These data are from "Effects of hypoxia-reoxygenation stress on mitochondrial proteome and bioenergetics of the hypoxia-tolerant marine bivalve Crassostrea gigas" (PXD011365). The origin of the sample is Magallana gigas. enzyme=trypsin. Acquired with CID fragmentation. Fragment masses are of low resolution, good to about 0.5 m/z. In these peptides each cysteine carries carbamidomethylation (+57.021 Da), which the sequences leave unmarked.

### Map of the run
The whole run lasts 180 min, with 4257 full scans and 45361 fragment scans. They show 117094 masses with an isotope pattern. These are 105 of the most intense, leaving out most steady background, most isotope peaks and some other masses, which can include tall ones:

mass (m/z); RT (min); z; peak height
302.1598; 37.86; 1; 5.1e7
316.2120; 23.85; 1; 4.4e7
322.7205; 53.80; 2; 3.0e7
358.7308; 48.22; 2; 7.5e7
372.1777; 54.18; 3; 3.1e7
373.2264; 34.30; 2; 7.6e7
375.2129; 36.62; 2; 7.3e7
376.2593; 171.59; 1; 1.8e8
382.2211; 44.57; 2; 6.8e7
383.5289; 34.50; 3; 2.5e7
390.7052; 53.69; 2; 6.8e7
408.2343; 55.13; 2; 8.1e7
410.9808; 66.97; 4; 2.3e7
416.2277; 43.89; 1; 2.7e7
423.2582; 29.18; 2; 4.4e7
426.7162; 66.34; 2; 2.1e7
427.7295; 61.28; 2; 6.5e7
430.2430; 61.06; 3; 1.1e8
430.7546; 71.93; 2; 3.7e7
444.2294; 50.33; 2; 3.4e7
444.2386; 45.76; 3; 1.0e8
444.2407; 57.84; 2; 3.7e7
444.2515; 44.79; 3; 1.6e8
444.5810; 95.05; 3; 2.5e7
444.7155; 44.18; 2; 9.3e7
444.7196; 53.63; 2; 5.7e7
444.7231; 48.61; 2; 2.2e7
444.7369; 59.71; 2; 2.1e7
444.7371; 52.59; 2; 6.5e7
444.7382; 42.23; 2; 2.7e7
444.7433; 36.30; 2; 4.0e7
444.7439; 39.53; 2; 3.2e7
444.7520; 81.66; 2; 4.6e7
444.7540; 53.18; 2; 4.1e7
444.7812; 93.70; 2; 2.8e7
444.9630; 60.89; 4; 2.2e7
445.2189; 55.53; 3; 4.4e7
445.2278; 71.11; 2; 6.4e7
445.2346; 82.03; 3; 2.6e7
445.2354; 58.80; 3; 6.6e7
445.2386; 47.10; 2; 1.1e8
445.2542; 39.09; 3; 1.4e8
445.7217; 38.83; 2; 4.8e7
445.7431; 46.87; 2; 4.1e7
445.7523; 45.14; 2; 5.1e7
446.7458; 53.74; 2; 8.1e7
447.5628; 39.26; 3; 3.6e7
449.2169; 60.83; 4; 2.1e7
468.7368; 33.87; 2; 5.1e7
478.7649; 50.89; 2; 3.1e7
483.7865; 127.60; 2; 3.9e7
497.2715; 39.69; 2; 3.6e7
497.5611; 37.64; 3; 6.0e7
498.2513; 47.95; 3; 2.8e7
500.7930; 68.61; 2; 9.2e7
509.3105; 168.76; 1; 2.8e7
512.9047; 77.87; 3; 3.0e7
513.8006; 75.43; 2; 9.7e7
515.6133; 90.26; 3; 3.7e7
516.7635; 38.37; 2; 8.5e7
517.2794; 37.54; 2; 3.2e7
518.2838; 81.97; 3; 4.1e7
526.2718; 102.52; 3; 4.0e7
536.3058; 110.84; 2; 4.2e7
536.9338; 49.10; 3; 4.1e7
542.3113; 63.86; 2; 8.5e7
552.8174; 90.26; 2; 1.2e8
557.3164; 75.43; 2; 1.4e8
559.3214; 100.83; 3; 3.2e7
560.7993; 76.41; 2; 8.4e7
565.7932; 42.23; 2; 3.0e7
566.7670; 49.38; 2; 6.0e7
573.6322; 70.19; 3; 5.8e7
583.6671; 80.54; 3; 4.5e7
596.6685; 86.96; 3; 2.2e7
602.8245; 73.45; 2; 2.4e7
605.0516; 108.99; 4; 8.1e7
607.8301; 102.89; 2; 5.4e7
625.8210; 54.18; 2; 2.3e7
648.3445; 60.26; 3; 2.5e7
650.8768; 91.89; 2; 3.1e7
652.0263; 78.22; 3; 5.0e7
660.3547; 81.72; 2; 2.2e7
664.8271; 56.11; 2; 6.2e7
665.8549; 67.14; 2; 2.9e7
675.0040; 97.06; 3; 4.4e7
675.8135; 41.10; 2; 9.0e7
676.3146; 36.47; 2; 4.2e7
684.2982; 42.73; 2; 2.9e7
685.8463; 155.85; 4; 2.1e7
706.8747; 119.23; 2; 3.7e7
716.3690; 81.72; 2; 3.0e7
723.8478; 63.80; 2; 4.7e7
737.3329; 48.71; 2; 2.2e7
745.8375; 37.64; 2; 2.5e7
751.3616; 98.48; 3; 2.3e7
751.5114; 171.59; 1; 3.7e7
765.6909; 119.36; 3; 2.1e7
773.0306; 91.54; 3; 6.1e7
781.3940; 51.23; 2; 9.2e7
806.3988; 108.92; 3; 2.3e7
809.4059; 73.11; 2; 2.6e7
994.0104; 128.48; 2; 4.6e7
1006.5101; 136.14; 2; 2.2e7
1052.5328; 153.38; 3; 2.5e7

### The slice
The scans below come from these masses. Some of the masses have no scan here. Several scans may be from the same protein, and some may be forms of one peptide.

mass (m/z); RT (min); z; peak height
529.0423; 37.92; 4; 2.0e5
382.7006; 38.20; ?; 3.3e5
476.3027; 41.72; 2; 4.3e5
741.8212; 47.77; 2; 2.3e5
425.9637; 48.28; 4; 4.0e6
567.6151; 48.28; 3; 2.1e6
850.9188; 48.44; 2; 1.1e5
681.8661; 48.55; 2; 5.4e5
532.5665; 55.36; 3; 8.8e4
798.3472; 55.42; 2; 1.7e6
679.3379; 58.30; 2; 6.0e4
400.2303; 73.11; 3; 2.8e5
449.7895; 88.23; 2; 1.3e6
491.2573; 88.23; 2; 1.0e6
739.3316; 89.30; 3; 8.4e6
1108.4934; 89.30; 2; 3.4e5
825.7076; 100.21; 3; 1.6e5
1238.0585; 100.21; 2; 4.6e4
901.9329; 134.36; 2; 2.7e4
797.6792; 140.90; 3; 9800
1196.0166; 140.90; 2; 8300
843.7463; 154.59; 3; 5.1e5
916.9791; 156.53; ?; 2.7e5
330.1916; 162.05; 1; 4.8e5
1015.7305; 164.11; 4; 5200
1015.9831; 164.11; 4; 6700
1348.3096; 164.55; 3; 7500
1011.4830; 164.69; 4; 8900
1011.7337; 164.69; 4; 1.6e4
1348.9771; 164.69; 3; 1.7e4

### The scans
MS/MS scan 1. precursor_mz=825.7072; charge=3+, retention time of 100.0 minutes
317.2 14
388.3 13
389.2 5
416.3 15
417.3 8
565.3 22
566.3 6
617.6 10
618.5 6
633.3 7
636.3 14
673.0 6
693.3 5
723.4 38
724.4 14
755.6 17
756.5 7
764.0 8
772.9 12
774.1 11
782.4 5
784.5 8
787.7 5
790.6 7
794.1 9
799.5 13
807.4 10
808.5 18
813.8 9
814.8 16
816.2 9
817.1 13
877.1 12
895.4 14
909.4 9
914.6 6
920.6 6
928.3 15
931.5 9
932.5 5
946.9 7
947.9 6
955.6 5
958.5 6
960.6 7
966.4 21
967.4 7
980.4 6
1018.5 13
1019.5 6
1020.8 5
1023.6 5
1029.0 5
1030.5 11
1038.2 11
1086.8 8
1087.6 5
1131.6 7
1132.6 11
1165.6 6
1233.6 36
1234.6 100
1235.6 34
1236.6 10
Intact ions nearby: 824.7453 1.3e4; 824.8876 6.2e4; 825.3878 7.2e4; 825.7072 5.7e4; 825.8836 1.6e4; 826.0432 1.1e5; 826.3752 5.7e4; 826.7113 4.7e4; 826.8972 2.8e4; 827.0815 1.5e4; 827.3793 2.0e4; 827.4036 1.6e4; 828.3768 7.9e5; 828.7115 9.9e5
Match: LVTSPCCIVTSQYGWSANM(+15.99)ER
ID confidence: 0.90
Competing matches: none found
Protein: Heat shock protein HSP 90-alpha 1 (CGI_10017621, K1PNQ5, Magallana gigas)
Fragment assignments:
- y4, 565.3
- y5, 636.3
- y11++, 673.0
- y6 or y12++, 723.4
- b13++, 755.6
- y13++, 772.9
- b15++, 877.1
- y7, 909.4
- b16++, 920.6
- b8, 931.5
- b8 13C, 932.5
- y8, 966.4
- y8 13C, 967.4
- y17-H2O++, 1029.0
- b9, 1030.5
- y17++, 1038.2
- b19++, 1086.8
- b10, 1131.6

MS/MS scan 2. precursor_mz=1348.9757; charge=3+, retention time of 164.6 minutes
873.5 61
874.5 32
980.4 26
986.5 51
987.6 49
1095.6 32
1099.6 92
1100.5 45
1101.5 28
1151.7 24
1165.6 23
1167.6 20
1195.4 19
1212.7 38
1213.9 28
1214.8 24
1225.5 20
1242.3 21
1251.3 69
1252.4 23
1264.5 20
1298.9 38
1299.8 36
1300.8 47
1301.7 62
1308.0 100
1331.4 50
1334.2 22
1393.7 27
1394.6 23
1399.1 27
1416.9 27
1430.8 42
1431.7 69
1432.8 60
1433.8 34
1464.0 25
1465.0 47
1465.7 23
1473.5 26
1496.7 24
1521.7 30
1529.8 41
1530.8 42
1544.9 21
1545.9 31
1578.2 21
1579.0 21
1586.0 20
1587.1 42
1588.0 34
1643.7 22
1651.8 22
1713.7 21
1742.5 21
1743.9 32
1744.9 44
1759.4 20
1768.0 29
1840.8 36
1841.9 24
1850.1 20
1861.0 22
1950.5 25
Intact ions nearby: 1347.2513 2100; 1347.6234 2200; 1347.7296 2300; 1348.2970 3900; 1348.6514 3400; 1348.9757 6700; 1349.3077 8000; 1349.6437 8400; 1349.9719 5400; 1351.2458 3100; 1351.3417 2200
Match: PEPEHMEEGEVETFAFQAEIAQLMSLIINTFYSNK selected as M+2
ID confidence: 0.40
Competing matches: PEPEHMEEGEVETFAFQ(+0.98)AEIAQLMSLIINTFYSNK selected as M+1 [0.20]; PEPEHMEEGEVETFAFQAEIAQ(+0.98)LMSLIINTFYSNK selected as M+1 [0.20]
Protein: Heat shock protein HSP 90-alpha 1 (CGI_10017621, K1PNQ5, Magallana gigas), if the peptide is right
Fragment assignments under the best match:
- y7, 873.5
- y7 13C, 874.5
- y8, 986.5
- y9, 1099.6
- y9 13C, 1100.5
- b10, 1165.6
- y10, 1212.7
- y10 13C, 1213.9
- b11, 1264.5
- y11, 1299.8
- b12, 1393.7
- b12 13C, 1394.6
- y12, 1430.8
- b28++, 1586.0

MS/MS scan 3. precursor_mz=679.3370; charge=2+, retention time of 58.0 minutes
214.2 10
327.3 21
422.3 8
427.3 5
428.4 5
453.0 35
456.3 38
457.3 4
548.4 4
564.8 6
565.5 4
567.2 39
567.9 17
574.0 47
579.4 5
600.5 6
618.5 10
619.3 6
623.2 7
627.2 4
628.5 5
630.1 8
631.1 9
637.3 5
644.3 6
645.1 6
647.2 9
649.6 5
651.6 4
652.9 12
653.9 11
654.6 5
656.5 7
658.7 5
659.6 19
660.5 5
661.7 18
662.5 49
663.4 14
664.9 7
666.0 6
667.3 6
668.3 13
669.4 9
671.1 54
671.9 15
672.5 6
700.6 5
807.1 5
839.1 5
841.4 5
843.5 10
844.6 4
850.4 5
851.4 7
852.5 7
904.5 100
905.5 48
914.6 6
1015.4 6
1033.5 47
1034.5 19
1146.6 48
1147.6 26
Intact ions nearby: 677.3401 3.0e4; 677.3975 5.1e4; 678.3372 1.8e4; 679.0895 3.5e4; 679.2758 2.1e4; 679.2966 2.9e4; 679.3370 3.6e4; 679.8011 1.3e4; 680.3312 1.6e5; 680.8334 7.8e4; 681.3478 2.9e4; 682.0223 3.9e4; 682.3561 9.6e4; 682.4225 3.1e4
Match: no confident match

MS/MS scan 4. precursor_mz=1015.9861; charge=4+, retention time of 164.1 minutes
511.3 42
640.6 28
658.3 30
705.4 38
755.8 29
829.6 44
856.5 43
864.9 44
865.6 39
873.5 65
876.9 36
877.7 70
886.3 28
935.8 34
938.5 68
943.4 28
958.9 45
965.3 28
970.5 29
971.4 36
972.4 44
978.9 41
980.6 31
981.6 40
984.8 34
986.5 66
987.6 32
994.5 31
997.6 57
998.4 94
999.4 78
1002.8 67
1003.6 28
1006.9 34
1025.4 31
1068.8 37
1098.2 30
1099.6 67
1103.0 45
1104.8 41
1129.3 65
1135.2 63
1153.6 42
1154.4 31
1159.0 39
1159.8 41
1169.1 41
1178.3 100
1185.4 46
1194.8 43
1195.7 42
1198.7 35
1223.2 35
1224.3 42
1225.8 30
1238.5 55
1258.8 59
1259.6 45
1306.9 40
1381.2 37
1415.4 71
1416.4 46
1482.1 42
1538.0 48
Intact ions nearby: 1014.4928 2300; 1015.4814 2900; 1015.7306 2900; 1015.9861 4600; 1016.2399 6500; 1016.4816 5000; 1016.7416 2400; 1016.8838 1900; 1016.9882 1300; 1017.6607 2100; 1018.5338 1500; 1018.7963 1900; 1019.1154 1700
Match: PEPEHM(+15.99)EEGEVETFAFQAEIAQLMSLIINTFYSNK selected as M+2
ID confidence: 0.85
Competing matches: none found
Protein: Heat shock protein HSP 90-alpha 1 (CGI_10017621, K1PNQ5, Magallana gigas)
Fragment assignments:
- y4, 511.3
- b11++ or y5-H2O, 640.6
- y5, 658.3
- b12++, 705.4
- b13++, 755.8
- b14++, 829.6
- b15++, 864.9
- y7, 873.5
- b16++, 938.5
- y8, 986.5
- y8 13C, 987.6
- b17++, 1002.8
- y9, 1099.6
- b20++, 1159.0
- b21++, 1194.8
- b22++, 1258.8

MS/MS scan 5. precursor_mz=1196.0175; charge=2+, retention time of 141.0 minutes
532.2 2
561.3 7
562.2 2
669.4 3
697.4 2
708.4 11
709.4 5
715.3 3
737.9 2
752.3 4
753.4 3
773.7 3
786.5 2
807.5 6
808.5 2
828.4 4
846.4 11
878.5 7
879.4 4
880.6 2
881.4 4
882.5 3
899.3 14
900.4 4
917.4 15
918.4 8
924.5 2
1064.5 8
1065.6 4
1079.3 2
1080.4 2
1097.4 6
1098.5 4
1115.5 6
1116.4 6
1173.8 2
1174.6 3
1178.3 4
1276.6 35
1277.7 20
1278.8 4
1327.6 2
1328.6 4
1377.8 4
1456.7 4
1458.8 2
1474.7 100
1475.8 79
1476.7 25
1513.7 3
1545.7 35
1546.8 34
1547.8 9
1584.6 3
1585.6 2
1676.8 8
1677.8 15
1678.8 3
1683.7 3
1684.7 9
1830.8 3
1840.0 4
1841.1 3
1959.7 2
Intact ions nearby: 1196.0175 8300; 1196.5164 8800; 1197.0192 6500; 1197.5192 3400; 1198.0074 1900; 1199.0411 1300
Match: FSSDDYMAPTPDWAVFGAEER
ID confidence: 0.99
Competing matches: none found
Protein: S-adenosyl-L-methionine-dependent tRNA 4-demethylwyosine synthase TYW1 (A0A8W8NGH1, Magallana gigas)
Fragment assignments:
- y5, 561.3
- y5 13C, 562.2
- b6-H2O, 697.4
- y6, 708.4
- y6 13C, 709.4
- b6, 715.3
- y13++, 737.9
- y14++, 773.7
- y7, 807.5
- y7 13C, 808.5
- b7-H2O, 828.4
- b7, 846.4
- y8, 878.5
- y8 13C, 879.4
- b8-H2O, 899.3
- b8-H2O 13C, 900.4
- b8, 917.4
- b8 13C, 918.4
- y9, 1064.5
- y9 13C, 1065.6
- b10-H2O, 1097.4
- b10-H2O 13C, 1098.5
- b10, 1115.5
- b10 13C, 1116.4
- y11, 1276.6
- y11 13C, 1277.7
- b12, 1327.6
- y12, 1377.8
- y13-H2O, 1456.7
- y13, 1474.7
- y13 13C, 1475.8
- b13, 1513.7
- y14, 1545.7
- y14 13C, 1546.8
- b14, 1584.6
- b14 13C, 1585.6
- y15, 1676.8
- b15, 1683.7
- b16, 1830.8
- y16, 1840.0
- y16 13C, 1841.1

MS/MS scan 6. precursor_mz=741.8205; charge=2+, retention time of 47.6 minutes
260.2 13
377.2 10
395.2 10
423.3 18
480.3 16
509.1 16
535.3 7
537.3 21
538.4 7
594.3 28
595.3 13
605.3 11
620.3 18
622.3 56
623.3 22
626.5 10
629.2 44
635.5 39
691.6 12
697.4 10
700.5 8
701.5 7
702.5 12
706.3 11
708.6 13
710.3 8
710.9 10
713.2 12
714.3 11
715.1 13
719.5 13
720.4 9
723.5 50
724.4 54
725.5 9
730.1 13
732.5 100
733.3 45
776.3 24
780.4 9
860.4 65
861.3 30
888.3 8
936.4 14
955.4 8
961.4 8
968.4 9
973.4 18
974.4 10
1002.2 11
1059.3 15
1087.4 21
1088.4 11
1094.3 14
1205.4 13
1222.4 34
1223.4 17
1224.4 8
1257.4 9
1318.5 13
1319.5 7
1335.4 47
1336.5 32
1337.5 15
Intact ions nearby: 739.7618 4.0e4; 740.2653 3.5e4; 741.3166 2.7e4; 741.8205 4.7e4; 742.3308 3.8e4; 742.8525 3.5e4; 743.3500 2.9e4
Match: CMETTPSLACANK
ID confidence: 0.45
Competing matches: none found
Protein: S-adenosyl-L-methionine-dependent tRNA 4-demethylwyosine synthase TYW1 (A0A8W8NGH1, Magallana gigas), if the peptide is right
Fragment assignments:
- b5-H2O, 605.3
- p-H2O++, 732.5
- y8, 860.4
- y8 13C, 861.3
- y9, 961.4
- b9-H2O, 973.4
- b9-H2O 13C, 974.4
- b11, 1222.4
- b11 13C, 1223.4
- b12-H2O, 1318.5

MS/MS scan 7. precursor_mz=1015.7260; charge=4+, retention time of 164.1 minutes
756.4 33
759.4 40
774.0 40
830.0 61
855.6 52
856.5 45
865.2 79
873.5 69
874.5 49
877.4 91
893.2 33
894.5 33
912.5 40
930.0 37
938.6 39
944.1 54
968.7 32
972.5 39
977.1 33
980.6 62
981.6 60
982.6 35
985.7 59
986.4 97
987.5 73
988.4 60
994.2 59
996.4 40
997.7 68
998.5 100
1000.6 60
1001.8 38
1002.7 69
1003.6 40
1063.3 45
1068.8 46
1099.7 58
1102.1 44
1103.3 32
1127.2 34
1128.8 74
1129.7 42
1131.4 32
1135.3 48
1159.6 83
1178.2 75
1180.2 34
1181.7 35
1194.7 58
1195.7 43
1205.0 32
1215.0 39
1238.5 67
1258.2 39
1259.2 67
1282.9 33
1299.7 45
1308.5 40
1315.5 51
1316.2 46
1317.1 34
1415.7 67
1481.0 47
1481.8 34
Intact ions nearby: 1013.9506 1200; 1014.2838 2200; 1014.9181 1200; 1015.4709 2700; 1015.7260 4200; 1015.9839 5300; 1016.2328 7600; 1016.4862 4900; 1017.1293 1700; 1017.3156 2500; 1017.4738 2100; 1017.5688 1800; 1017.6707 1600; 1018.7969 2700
Match: PEPEHM(+15.99)EEGEVETFAFQ(+0.98)AEIAQLMSLIINTFYSNK
ID confidence: 0.30
Competing matches: PEPEHM(+15.99)EEGEVETFAFQAEIAQ(+0.98)LMSLIINTFYSNK [0.10]
Protein: Heat shock protein HSP 90-alpha 1 (CGI_10017621, K1PNQ5, Magallana gigas), if the peptide is right
Fragment assignments under the best match:
- y6, 759.4
- y7, 873.5
- y7 13C, 874.5
- y8, 986.4
- y8 13C, 987.5
- y9, 1099.7
- b20++, 1159.6
- b22++, 1259.2
- y11, 1299.7

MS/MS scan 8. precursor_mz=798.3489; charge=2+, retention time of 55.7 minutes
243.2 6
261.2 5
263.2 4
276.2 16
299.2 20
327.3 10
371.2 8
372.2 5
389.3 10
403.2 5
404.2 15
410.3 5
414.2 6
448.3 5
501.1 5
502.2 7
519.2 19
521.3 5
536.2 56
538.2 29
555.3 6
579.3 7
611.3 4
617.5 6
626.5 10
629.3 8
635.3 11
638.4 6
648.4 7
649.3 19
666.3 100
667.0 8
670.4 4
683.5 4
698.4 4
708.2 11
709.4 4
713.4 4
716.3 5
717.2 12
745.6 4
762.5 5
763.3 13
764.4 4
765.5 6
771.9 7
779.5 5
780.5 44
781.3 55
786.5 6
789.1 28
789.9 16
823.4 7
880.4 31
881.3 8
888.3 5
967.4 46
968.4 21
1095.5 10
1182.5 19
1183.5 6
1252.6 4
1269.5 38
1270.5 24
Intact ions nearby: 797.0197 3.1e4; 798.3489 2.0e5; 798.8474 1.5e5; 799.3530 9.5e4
Match: YYSSQSGDEMTSLK
ID confidence: 0.99
Competing matches: none found
Protein: Heat shock protein HSP 90-alpha 1 (CGI_10017621, K1PNQ5, Magallana gigas)
Fragment assignments:
- y2-NH3, 243.2
- a2, 299.2
- b2, 327.3
- b3, 414.2
- y4, 448.3
- b4, 501.1
- y5, 579.3
- b5-H2O, 611.3
- b5, 629.3
- y12++, 635.3
- b6-H2O, 698.4
- y6, 708.2
- y6 13C, 709.4
- b6, 716.3
- p-H2O++, 789.1
- y7, 823.4
- y8, 880.4
- y8 13C, 881.3
- b8, 888.3
- y9, 967.4
- y9 13C, 968.4
- y10, 1095.5
- y11, 1182.5
- y11 13C, 1183.5
- y12, 1269.5
- y12 13C, 1270.5

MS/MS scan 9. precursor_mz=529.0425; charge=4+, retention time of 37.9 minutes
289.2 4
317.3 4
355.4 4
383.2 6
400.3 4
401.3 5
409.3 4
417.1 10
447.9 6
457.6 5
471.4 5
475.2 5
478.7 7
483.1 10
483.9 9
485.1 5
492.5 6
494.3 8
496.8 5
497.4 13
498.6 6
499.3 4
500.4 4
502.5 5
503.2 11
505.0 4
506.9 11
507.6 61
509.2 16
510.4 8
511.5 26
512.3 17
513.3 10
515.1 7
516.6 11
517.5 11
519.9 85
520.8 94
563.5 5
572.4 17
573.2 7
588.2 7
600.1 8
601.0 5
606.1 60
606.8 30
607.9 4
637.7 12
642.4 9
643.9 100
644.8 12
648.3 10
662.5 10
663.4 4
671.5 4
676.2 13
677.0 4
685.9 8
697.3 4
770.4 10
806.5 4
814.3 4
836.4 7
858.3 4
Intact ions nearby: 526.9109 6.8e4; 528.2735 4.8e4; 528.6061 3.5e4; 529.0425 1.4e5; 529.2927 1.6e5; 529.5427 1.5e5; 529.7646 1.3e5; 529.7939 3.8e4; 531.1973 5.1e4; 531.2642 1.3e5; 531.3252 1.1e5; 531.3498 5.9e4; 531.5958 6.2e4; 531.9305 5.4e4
Match: no reliable match

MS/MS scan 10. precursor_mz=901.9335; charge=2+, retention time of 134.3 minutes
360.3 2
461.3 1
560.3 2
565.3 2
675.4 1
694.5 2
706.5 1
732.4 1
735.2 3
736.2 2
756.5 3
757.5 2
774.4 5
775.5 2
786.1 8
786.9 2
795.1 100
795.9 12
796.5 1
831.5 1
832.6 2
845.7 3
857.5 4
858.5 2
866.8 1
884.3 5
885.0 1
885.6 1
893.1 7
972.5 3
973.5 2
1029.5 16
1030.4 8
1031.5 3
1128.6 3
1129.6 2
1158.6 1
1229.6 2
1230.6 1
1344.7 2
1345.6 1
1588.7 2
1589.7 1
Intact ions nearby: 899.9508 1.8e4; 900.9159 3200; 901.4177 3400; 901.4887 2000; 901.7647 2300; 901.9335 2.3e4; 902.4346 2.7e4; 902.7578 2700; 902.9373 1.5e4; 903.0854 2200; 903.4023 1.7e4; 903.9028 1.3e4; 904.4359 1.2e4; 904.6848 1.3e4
Match: ITPFDTVGDYENYIR
ID confidence: 0.99
Competing matches: none found
Protein: DUF885 domain-containing protein (A0A8W8ITS4, Magallana gigas)
Fragment assignments:
- y4, 565.3
- b7-H2O, 756.5
- b7, 774.4
- b7 13C, 775.5
- y13-H2O++, 786.1
- y13++, 795.1
- b8, 831.5
- y14++, 845.7
- y6, 857.5
- y6 13C, 858.5
- p-H2O++, 893.1
- y7, 972.5
- y7 13C, 973.5
- y8, 1029.5
- y8 13C, 1030.4
- y9, 1128.6
- y9 13C, 1129.6
- y10, 1229.6
- y10 13C, 1230.6
- y11, 1344.7
- y11 13C, 1345.6

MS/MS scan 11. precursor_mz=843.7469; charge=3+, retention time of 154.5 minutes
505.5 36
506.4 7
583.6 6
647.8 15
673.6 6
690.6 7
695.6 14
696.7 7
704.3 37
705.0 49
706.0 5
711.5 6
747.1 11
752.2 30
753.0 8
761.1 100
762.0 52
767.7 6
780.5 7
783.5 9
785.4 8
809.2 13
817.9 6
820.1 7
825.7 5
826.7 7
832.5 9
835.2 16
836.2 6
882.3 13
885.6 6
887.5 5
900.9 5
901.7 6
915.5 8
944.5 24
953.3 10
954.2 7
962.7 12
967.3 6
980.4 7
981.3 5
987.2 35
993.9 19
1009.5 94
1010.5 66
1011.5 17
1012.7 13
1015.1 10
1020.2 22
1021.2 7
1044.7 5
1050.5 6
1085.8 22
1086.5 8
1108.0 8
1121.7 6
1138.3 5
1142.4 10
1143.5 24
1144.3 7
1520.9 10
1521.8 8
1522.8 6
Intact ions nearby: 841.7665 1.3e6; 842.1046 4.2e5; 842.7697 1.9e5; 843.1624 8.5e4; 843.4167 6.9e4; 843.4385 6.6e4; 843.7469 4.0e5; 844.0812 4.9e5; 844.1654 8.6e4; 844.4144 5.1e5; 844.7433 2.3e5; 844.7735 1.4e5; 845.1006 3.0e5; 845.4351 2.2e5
Match: RVFIMDNCEELIPEYLNFAR
ID confidence: 0.99
Competing matches: none found
Protein: Heat shock protein HSP 90-alpha 1 (CGI_10017621, K1PNQ5, Magallana gigas)
Fragment assignments:
- y8++, 505.5
- b10++, 647.8
- b11-H2O++, 695.6
- b11++, 704.3
- b12-H2O++ or b12-NH3++, 752.2
- b12++, 761.1
- y6, 783.5
- b13++, 809.2
- y8, 1009.5
- y8 13C, 1010.5
- b18++, 1142.4
- b12, 1520.9
- b12 13C, 1521.8

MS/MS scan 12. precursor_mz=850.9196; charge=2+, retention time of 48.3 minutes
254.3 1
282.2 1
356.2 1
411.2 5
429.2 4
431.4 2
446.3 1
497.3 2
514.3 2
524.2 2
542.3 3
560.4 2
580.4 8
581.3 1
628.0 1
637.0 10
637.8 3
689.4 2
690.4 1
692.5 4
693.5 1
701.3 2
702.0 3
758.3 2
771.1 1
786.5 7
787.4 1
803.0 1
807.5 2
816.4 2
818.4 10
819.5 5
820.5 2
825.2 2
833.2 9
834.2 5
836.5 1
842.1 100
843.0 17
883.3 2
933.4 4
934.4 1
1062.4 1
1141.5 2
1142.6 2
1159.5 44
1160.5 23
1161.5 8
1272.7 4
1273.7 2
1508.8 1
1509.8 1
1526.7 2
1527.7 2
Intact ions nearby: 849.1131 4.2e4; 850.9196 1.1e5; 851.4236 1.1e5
Match: EGLELPEDEEEKKR
ID confidence: 0.99
Competing matches: none found
Protein: Heat shock protein HSP 90-alpha 1 (CGI_10017621, K1PNQ5, Magallana gigas)
Fragment assignments:
- b4-H2O, 411.2
- b4, 429.2
- y3, 431.4
- a5, 514.3
- b5-H2O, 524.2
- b5, 542.3
- y4, 560.4
- y9++, 580.4
- y10++, 637.0
- y5, 689.4
- y5 13C, 690.4
- y11-H2O++, 692.5
- y13++, 786.5
- y6, 818.4
- y6 13C, 819.5
- p-H2O++, 842.1
- y7, 933.4
- y7 13C, 934.4
- y9, 1159.5
- y9 13C, 1160.5
- y10, 1272.7
- y10 13C, 1273.7
- b13-H2O, 1508.8
- b13, 1526.7
- b13 13C, 1527.7

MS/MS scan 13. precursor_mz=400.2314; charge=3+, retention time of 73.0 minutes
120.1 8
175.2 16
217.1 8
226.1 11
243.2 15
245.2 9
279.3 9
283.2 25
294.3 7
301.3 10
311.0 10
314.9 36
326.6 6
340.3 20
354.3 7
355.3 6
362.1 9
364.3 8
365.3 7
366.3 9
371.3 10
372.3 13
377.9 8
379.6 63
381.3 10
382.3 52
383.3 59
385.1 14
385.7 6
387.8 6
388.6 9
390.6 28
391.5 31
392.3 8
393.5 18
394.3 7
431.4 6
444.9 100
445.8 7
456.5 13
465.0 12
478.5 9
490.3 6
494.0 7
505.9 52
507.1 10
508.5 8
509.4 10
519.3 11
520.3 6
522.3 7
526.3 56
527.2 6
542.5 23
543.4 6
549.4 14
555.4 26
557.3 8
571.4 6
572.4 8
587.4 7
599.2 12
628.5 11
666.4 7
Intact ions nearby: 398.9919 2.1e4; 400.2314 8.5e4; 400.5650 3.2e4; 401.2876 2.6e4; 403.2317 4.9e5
Match: none found

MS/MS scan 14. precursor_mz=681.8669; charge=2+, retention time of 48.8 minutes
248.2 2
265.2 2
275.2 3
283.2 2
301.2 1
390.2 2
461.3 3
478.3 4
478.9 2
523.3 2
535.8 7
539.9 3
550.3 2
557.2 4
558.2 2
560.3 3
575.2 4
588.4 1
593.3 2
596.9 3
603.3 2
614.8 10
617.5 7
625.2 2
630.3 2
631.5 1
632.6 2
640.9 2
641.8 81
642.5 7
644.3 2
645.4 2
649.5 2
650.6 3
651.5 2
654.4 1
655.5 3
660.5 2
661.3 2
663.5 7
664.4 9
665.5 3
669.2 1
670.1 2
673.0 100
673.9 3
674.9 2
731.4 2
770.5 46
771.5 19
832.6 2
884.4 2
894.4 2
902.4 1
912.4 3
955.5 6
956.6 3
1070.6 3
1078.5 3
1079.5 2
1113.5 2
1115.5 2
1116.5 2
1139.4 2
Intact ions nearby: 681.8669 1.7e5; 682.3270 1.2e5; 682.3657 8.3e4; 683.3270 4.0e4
Match: EYDGKPLVNVTK
ID confidence: 0.99
Competing matches: none found
Protein: Heat shock protein HSP 90-alpha 1 (CGI_10017621, K1PNQ5, Magallana gigas)
Fragment assignments:
- y2, 248.2
- b2-H2O, 275.2
- b3-H2O, 390.2
- y4, 461.3
- y9++, 478.3
- y10++, 535.8
- y5, 560.3
- b5-H2O, 575.2
- y11++, 617.5
- y6-H2O, 655.5
- p-H2O++, 673.0
- y7, 770.5
- y7 13C, 771.5
- y9, 955.5
- y9 13C, 956.6
- y10, 1070.6
- b10, 1115.5

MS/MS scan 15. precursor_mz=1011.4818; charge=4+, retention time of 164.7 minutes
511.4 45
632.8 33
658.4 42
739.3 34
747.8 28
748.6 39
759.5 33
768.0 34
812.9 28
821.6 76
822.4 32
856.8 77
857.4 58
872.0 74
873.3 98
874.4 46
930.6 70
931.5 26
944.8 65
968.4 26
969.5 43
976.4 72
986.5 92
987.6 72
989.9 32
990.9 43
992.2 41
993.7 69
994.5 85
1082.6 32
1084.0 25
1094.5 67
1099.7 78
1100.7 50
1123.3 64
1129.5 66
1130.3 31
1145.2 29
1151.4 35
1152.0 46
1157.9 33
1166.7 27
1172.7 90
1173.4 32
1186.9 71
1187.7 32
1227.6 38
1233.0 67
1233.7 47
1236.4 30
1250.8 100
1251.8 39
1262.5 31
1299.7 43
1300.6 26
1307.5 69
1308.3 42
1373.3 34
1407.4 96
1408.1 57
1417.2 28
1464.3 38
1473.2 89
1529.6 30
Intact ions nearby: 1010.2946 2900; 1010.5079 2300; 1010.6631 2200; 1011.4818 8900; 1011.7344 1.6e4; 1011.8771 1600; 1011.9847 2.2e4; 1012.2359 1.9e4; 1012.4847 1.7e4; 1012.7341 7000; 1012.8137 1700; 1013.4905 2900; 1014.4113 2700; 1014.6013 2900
Match: PEPEHMEEGEVETFAFQAEIAQLMSLIINTFYSNK
ID confidence: 0.99
Competing matches: none found
Protein: Heat shock protein HSP 90-alpha 1 (CGI_10017621, K1PNQ5, Magallana gigas)
Fragment assignments:
- y4, 511.4
- b11++, 632.8
- y5, 658.4
- b13++, 747.8
- y6, 759.5
- b14++, 821.6
- y7, 873.3
- y7 13C, 874.4
- b16++, 930.6
- y8-H2O, 968.4
- y8, 986.5
- y8 13C, 987.6
- b17++, 994.5
- y19-H2O++ or y19-NH3++, 1084.0
- b19++, 1094.5
- y9, 1099.7
- y9 13C, 1100.7
- b20++, 1151.4
- b21++, 1186.9
- b22++, 1250.8
- y11, 1299.7
- y11 13C, 1300.6
- b23++, 1307.5
- b26++, 1473.2
- b27++, 1529.6

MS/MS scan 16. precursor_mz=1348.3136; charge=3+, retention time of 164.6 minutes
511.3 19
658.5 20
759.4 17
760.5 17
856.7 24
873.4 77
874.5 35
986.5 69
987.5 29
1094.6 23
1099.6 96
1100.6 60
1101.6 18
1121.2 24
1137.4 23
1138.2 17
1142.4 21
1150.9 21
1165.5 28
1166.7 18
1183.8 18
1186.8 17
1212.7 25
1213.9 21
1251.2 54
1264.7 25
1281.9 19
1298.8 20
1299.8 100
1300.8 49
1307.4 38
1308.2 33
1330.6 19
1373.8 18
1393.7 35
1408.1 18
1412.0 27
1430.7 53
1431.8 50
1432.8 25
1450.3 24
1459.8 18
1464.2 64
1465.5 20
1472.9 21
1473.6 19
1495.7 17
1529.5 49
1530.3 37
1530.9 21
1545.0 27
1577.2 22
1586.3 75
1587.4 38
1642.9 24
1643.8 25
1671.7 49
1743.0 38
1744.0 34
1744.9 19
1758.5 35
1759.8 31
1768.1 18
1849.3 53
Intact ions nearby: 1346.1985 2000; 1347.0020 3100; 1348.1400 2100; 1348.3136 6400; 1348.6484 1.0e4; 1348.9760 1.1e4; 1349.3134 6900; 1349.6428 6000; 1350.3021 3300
The same neutral mass as scan 15, in a different charge state and at about the same time. The peaks in common include that scan's b27++, y4, y5, y6, y7, y8, y9 and y11.
Match: PEPEHMEEGEVETFAFQAEIAQLMSLIINTFYSNK
ID confidence: 0.90
Competing matches: none found
Protein: Heat shock protein HSP 90-alpha 1 (CGI_10017621, K1PNQ5, Magallana gigas)
Fragment assignments:
- y4, 511.3
- y5, 658.5
- y6, 759.4
- y7, 873.4
- y7 13C, 874.5
- y8, 986.5
- y8 13C, 987.5
- b19++, 1094.6
- y9, 1099.6
- y9 13C, 1100.6
- b20++, 1150.9
- b10, 1165.5
- b10 13C, 1166.7
- b21++, 1186.8
- y10, 1212.7
- b11, 1264.7
- y11, 1299.8
- y11 13C, 1300.8
- b23++, 1307.4
- b12, 1393.7
- y12, 1430.7
- y12 13C, 1431.8
- b26++, 1472.9
- b27++, 1529.5
- b29++, 1642.9
- y14, 1671.7
- y15, 1743.0
- y15 13C, 1744.0

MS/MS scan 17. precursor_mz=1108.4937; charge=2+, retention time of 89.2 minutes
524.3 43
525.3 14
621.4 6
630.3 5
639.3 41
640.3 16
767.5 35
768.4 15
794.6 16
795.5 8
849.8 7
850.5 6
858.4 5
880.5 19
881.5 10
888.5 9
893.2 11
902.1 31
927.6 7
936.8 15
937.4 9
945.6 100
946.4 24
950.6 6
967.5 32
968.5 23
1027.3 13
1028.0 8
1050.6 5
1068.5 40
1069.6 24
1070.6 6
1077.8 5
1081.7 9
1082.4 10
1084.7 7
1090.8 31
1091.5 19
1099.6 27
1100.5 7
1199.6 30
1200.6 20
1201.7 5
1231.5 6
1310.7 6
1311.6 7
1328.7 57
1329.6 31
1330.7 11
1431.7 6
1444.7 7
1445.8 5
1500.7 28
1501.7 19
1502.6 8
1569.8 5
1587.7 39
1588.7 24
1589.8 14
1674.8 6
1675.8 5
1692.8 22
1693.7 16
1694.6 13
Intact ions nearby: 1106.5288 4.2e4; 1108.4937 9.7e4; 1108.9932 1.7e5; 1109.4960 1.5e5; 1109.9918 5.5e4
Relative to scan 8, the neutral mass is about 620.29 Da heavier. The peaks in common include that scan's b8. Shifted by that mass: scan 8's y4 to 1068.5 (y9 here), y5 to 1199.6 (y10 here), y6 to 1328.7 (y11 here), y8 to 1500.7 (y13 here), y9 to 1587.7 (y14 here).
Match: YYSSQSGDEMTSLKDYVSR
ID confidence: 0.99
Competing matches: none found
Protein: Heat shock protein HSP 90-alpha 1 (CGI_10017621, K1PNQ5, Magallana gigas)
Fragment assignments:
- y4, 524.3
- y4 13C, 525.3
- y5-H2O, 621.4
- y5, 639.3
- y5 13C, 640.3
- y6, 767.5
- y6 13C, 768.4
- y14++, 794.6
- y15++, 858.4
- y7, 880.5
- y7 13C, 881.5
- b8, 888.5
- y16++, 902.1
- y17++, 945.6
- y8-NH3, 950.6
- y8, 967.5
- y8 13C, 968.5
- y18++, 1027.3
- y9-H2O, 1050.6
- y9, 1068.5
- y9 13C, 1069.6
- p-H2O++, 1099.6
- y10, 1199.6
- y10 13C, 1200.6
- b11-H2O, 1231.5
- y11-H2O, 1310.7
- y11-NH3, 1311.6
- y11, 1328.7
- y11 13C, 1329.6
- b13-H2O, 1431.7
- y13, 1500.7
- y13 13C, 1501.7
- y14-H2O, 1569.8
- y14, 1587.7
- y14 13C, 1588.7
- b15-H2O, 1674.8
- b15, 1692.8
- b15 13C, 1693.7

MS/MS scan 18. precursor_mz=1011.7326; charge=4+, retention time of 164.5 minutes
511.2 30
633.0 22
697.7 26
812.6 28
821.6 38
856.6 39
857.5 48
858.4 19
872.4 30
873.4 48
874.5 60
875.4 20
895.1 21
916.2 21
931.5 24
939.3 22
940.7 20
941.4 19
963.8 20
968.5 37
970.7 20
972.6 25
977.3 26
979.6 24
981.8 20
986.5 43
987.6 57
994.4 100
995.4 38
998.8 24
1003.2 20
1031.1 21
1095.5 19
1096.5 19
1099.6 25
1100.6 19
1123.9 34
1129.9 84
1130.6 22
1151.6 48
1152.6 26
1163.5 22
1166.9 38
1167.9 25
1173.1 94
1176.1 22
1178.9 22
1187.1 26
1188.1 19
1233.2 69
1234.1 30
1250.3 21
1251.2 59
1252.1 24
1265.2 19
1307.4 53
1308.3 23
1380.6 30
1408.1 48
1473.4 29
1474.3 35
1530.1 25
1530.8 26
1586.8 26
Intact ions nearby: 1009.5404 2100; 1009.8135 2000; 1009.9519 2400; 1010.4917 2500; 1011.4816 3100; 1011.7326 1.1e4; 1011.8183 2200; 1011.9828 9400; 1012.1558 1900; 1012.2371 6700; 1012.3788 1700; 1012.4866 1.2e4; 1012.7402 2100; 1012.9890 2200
Match: PEPEHMEEGEVETFAFQAEIAQLMSLIINTFYSNK selected as M+1
ID confidence: 0.65
Competing matches: PEPEHMEEGEVETFAFQAEIAQ(+0.98)LMSLIINTFYSNK [0.05]; PEPEHMEEGEVETFAFQ(+0.98)AEIAQLMSLIINTFYSNK [0.05]
Protein: Heat shock protein HSP 90-alpha 1 (CGI_10017621, K1PNQ5, Magallana gigas), if the peptide is right
Fragment assignments under the best match:
- y4, 511.2
- b11++, 633.0
- b12++, 697.7
- b14++, 821.6
- y7, 873.4
- b8, 979.6
- y8, 986.5
- b17++, 994.4
- y9, 1099.6
- y9 13C, 1100.6
- b23++, 1307.4

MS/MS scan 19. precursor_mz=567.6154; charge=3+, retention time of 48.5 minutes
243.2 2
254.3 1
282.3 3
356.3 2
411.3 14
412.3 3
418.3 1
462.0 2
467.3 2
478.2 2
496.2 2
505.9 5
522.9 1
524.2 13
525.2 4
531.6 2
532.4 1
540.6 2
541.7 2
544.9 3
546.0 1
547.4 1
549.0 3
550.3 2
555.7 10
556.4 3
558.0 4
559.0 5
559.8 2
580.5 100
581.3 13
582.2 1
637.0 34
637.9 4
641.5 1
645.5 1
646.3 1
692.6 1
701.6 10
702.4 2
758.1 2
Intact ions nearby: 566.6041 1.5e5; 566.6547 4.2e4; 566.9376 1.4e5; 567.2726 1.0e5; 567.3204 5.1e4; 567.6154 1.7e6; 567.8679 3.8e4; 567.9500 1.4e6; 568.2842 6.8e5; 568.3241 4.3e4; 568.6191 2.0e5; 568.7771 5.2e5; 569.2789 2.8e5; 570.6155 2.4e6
Match: EGLELPEDEEEKKR
ID confidence: 0.90
Competing matches: none found
Protein: Heat shock protein HSP 90-alpha 1 (CGI_10017621, K1PNQ5, Magallana gigas)
Fragment assignments:
- b3-H2O, 282.3
- b4-H2O, 411.3
- b4-H2O 13C, 412.3
- b5-H2O, 524.2
- b5-H2O 13C, 525.2
- y9++, 580.5
- y10++, 637.0
- y11++, 701.6
- y12++, 758.1

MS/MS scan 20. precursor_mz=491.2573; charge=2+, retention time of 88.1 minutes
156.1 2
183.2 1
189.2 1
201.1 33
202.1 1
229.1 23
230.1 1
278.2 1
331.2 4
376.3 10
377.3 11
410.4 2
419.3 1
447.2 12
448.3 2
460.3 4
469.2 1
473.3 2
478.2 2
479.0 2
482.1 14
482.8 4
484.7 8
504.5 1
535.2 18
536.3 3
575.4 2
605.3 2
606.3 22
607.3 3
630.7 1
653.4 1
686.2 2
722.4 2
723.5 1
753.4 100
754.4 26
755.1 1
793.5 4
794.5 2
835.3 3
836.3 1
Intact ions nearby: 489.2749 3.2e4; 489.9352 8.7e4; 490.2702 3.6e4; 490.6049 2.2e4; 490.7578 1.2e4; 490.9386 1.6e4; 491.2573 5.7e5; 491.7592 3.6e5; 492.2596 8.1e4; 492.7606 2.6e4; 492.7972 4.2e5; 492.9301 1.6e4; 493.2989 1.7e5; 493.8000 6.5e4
Match: DIFAGTVMK
ID confidence: 0.99
Competing matches: none found
Protein: 28S ribosomal protein S17, mitochondrial (A0A8W8K1A8, Magallana gigas)
Fragment assignments:
- a2, 201.1
- b2, 229.1
- y2, 278.2
- b3, 376.3
- y3 or y7++, 377.3
- b4, 447.2
- b4 13C, 448.3
- y4-H2O, 460.3
- p-H2O++, 482.1
- y5, 535.2
- y5 13C, 536.3
- b6, 605.3
- y6, 606.3
- y6 13C, 607.3
- y7, 753.4
- y7 13C, 754.4
- b8, 835.3
- b8 13C, 836.3

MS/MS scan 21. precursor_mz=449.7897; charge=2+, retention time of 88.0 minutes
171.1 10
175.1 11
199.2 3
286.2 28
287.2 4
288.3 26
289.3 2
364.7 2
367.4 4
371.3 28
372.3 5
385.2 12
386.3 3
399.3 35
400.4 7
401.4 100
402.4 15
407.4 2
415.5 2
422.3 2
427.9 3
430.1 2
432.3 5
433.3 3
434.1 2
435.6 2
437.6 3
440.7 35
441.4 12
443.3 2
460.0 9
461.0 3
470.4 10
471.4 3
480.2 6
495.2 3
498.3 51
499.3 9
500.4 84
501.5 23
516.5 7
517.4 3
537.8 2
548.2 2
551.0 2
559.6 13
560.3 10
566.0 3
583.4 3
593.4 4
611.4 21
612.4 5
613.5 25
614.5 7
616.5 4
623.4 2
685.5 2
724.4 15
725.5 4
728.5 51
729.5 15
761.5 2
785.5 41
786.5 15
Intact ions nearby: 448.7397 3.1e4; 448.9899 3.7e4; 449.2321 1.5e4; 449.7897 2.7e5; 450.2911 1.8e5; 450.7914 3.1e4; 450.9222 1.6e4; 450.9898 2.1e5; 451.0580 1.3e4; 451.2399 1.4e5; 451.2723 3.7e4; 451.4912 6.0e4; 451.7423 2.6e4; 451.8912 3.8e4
Match: IGDLVLIR
ID confidence: 0.99
Competing matches: none found
Protein: 28S ribosomal protein S17, mitochondrial (A0A8W8K1A8, Magallana gigas)
Fragment assignments:
- b2, 171.1
- y1, 175.1
- b3, 286.2
- y2, 288.3
- a4, 371.3
- b4, 399.3
- b4 13C, 400.4
- y3, 401.4
- y3 13C, 402.4
- p-H2O++, 440.7
- a5, 470.4
- b5, 498.3
- b5 13C, 499.3
- y4, 500.4
- y4 13C, 501.5
- a6, 583.4
- b6-H2O, 593.4
- b6, 611.4
- b6 13C, 612.4
- y5, 613.5
- y5 13C, 614.5
- b7, 724.4
- b7 13C, 725.5
- y6, 728.5
- y6 13C, 729.5
- y7, 785.5
- y7 13C, 786.5

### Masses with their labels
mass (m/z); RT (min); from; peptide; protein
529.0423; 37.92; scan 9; unknown; -
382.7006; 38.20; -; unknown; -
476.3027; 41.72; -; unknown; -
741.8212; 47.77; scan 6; CMETTPSLACANK (only a guess); S-adenosyl-L-methionine-dependent tRNA 4-demethylwyosine synthase TYW1 (A0A8W8NGH1), if the peptide is right
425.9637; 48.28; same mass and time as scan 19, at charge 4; EGLELPEDEEEKKR; Heat shock protein HSP 90-alpha 1 (K1PNQ5)
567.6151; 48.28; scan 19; EGLELPEDEEEKKR; Heat shock protein HSP 90-alpha 1 (K1PNQ5)
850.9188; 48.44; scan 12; EGLELPEDEEEKKR; Heat shock protein HSP 90-alpha 1 (K1PNQ5)
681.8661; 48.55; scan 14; EYDGKPLVNVTK; Heat shock protein HSP 90-alpha 1 (K1PNQ5)
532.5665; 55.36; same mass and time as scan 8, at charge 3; YYSSQSGDEMTSLK; Heat shock protein HSP 90-alpha 1 (K1PNQ5)
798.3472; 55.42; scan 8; YYSSQSGDEMTSLK; Heat shock protein HSP 90-alpha 1 (K1PNQ5)
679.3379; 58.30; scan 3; unknown; -
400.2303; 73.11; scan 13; unknown; -
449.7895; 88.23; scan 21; IGDLVLIR; 28S ribosomal protein S17, mitochondrial (A0A8W8K1A8)
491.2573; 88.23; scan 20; DIFAGTVMK; 28S ribosomal protein S17, mitochondrial (A0A8W8K1A8)
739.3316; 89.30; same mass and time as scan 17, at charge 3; YYSSQSGDEMTSLKDYVSR; Heat shock protein HSP 90-alpha 1 (K1PNQ5)
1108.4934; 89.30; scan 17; YYSSQSGDEMTSLKDYVSR; Heat shock protein HSP 90-alpha 1 (K1PNQ5)
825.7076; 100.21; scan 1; LVTSPCCIVTSQYGWSANM(+15.99)ER; Heat shock protein HSP 90-alpha 1 (K1PNQ5)
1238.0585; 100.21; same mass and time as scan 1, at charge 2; LVTSPCCIVTSQYGWSANM(+15.99)ER; Heat shock protein HSP 90-alpha 1 (K1PNQ5)
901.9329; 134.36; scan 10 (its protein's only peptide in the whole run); ITPFDTVGDYENYIR; DUF885 domain-containing protein (A0A8W8ITS4) (rests on one peptide)
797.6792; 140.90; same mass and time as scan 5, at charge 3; FSSDDYMAPTPDWAVFGAEER; S-adenosyl-L-methionine-dependent tRNA 4-demethylwyosine synthase TYW1 (A0A8W8NGH1)
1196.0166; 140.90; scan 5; FSSDDYMAPTPDWAVFGAEER; S-adenosyl-L-methionine-dependent tRNA 4-demethylwyosine synthase TYW1 (A0A8W8NGH1)
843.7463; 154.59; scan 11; RVFIMDNCEELIPEYLNFAR; Heat shock protein HSP 90-alpha 1 (K1PNQ5)
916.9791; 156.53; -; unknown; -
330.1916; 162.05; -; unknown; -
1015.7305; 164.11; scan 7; PEPEHM(+15.99)EEGEVETFAFQ(+0.98)AEIAQLMSLIINTFYSNK (only a guess); Heat shock protein HSP 90-alpha 1 (K1PNQ5), if the peptide is right
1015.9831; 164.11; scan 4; PEPEHM(+15.99)EEGEVETFAFQAEIAQLMSLIINTFYSNK selected as M+2; Heat shock protein HSP 90-alpha 1 (K1PNQ5)
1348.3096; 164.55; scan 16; PEPEHMEEGEVETFAFQAEIAQLMSLIINTFYSNK; Heat shock protein HSP 90-alpha 1 (K1PNQ5)
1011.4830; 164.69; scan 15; PEPEHMEEGEVETFAFQAEIAQLMSLIINTFYSNK; Heat shock protein HSP 90-alpha 1 (K1PNQ5)
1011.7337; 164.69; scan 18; PEPEHMEEGEVETFAFQAEIAQLMSLIINTFYSNK selected as M+1 (uncertain); Heat shock protein HSP 90-alpha 1 (K1PNQ5), if the peptide is right
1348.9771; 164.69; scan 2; PEPEHMEEGEVETFAFQAEIAQLMSLIINTFYSNK selected as M+2 (only a guess); Heat shock protein HSP 90-alpha 1 (K1PNQ5), if the peptide is right

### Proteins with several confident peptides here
- Scans 1, 4, 8, 11, 12, 14, 15, 16, 17 and 19: 7 peptides of Heat shock protein HSP 90-alpha 1 (CGI_10017621, K1PNQ5, Magallana gigas). These scans cover residues 2-36, 358-377, 456-474, 526-551 and 583-603 of its 722 residues. Scans 2, 7 and 18 may belong here too.
- Scans 20 and 21: 2 peptides of 28S ribosomal protein S17, mitochondrial (A0A8W8K1A8, Magallana gigas). These scans cover residues 39-47 and 90-97 of its 196 residues.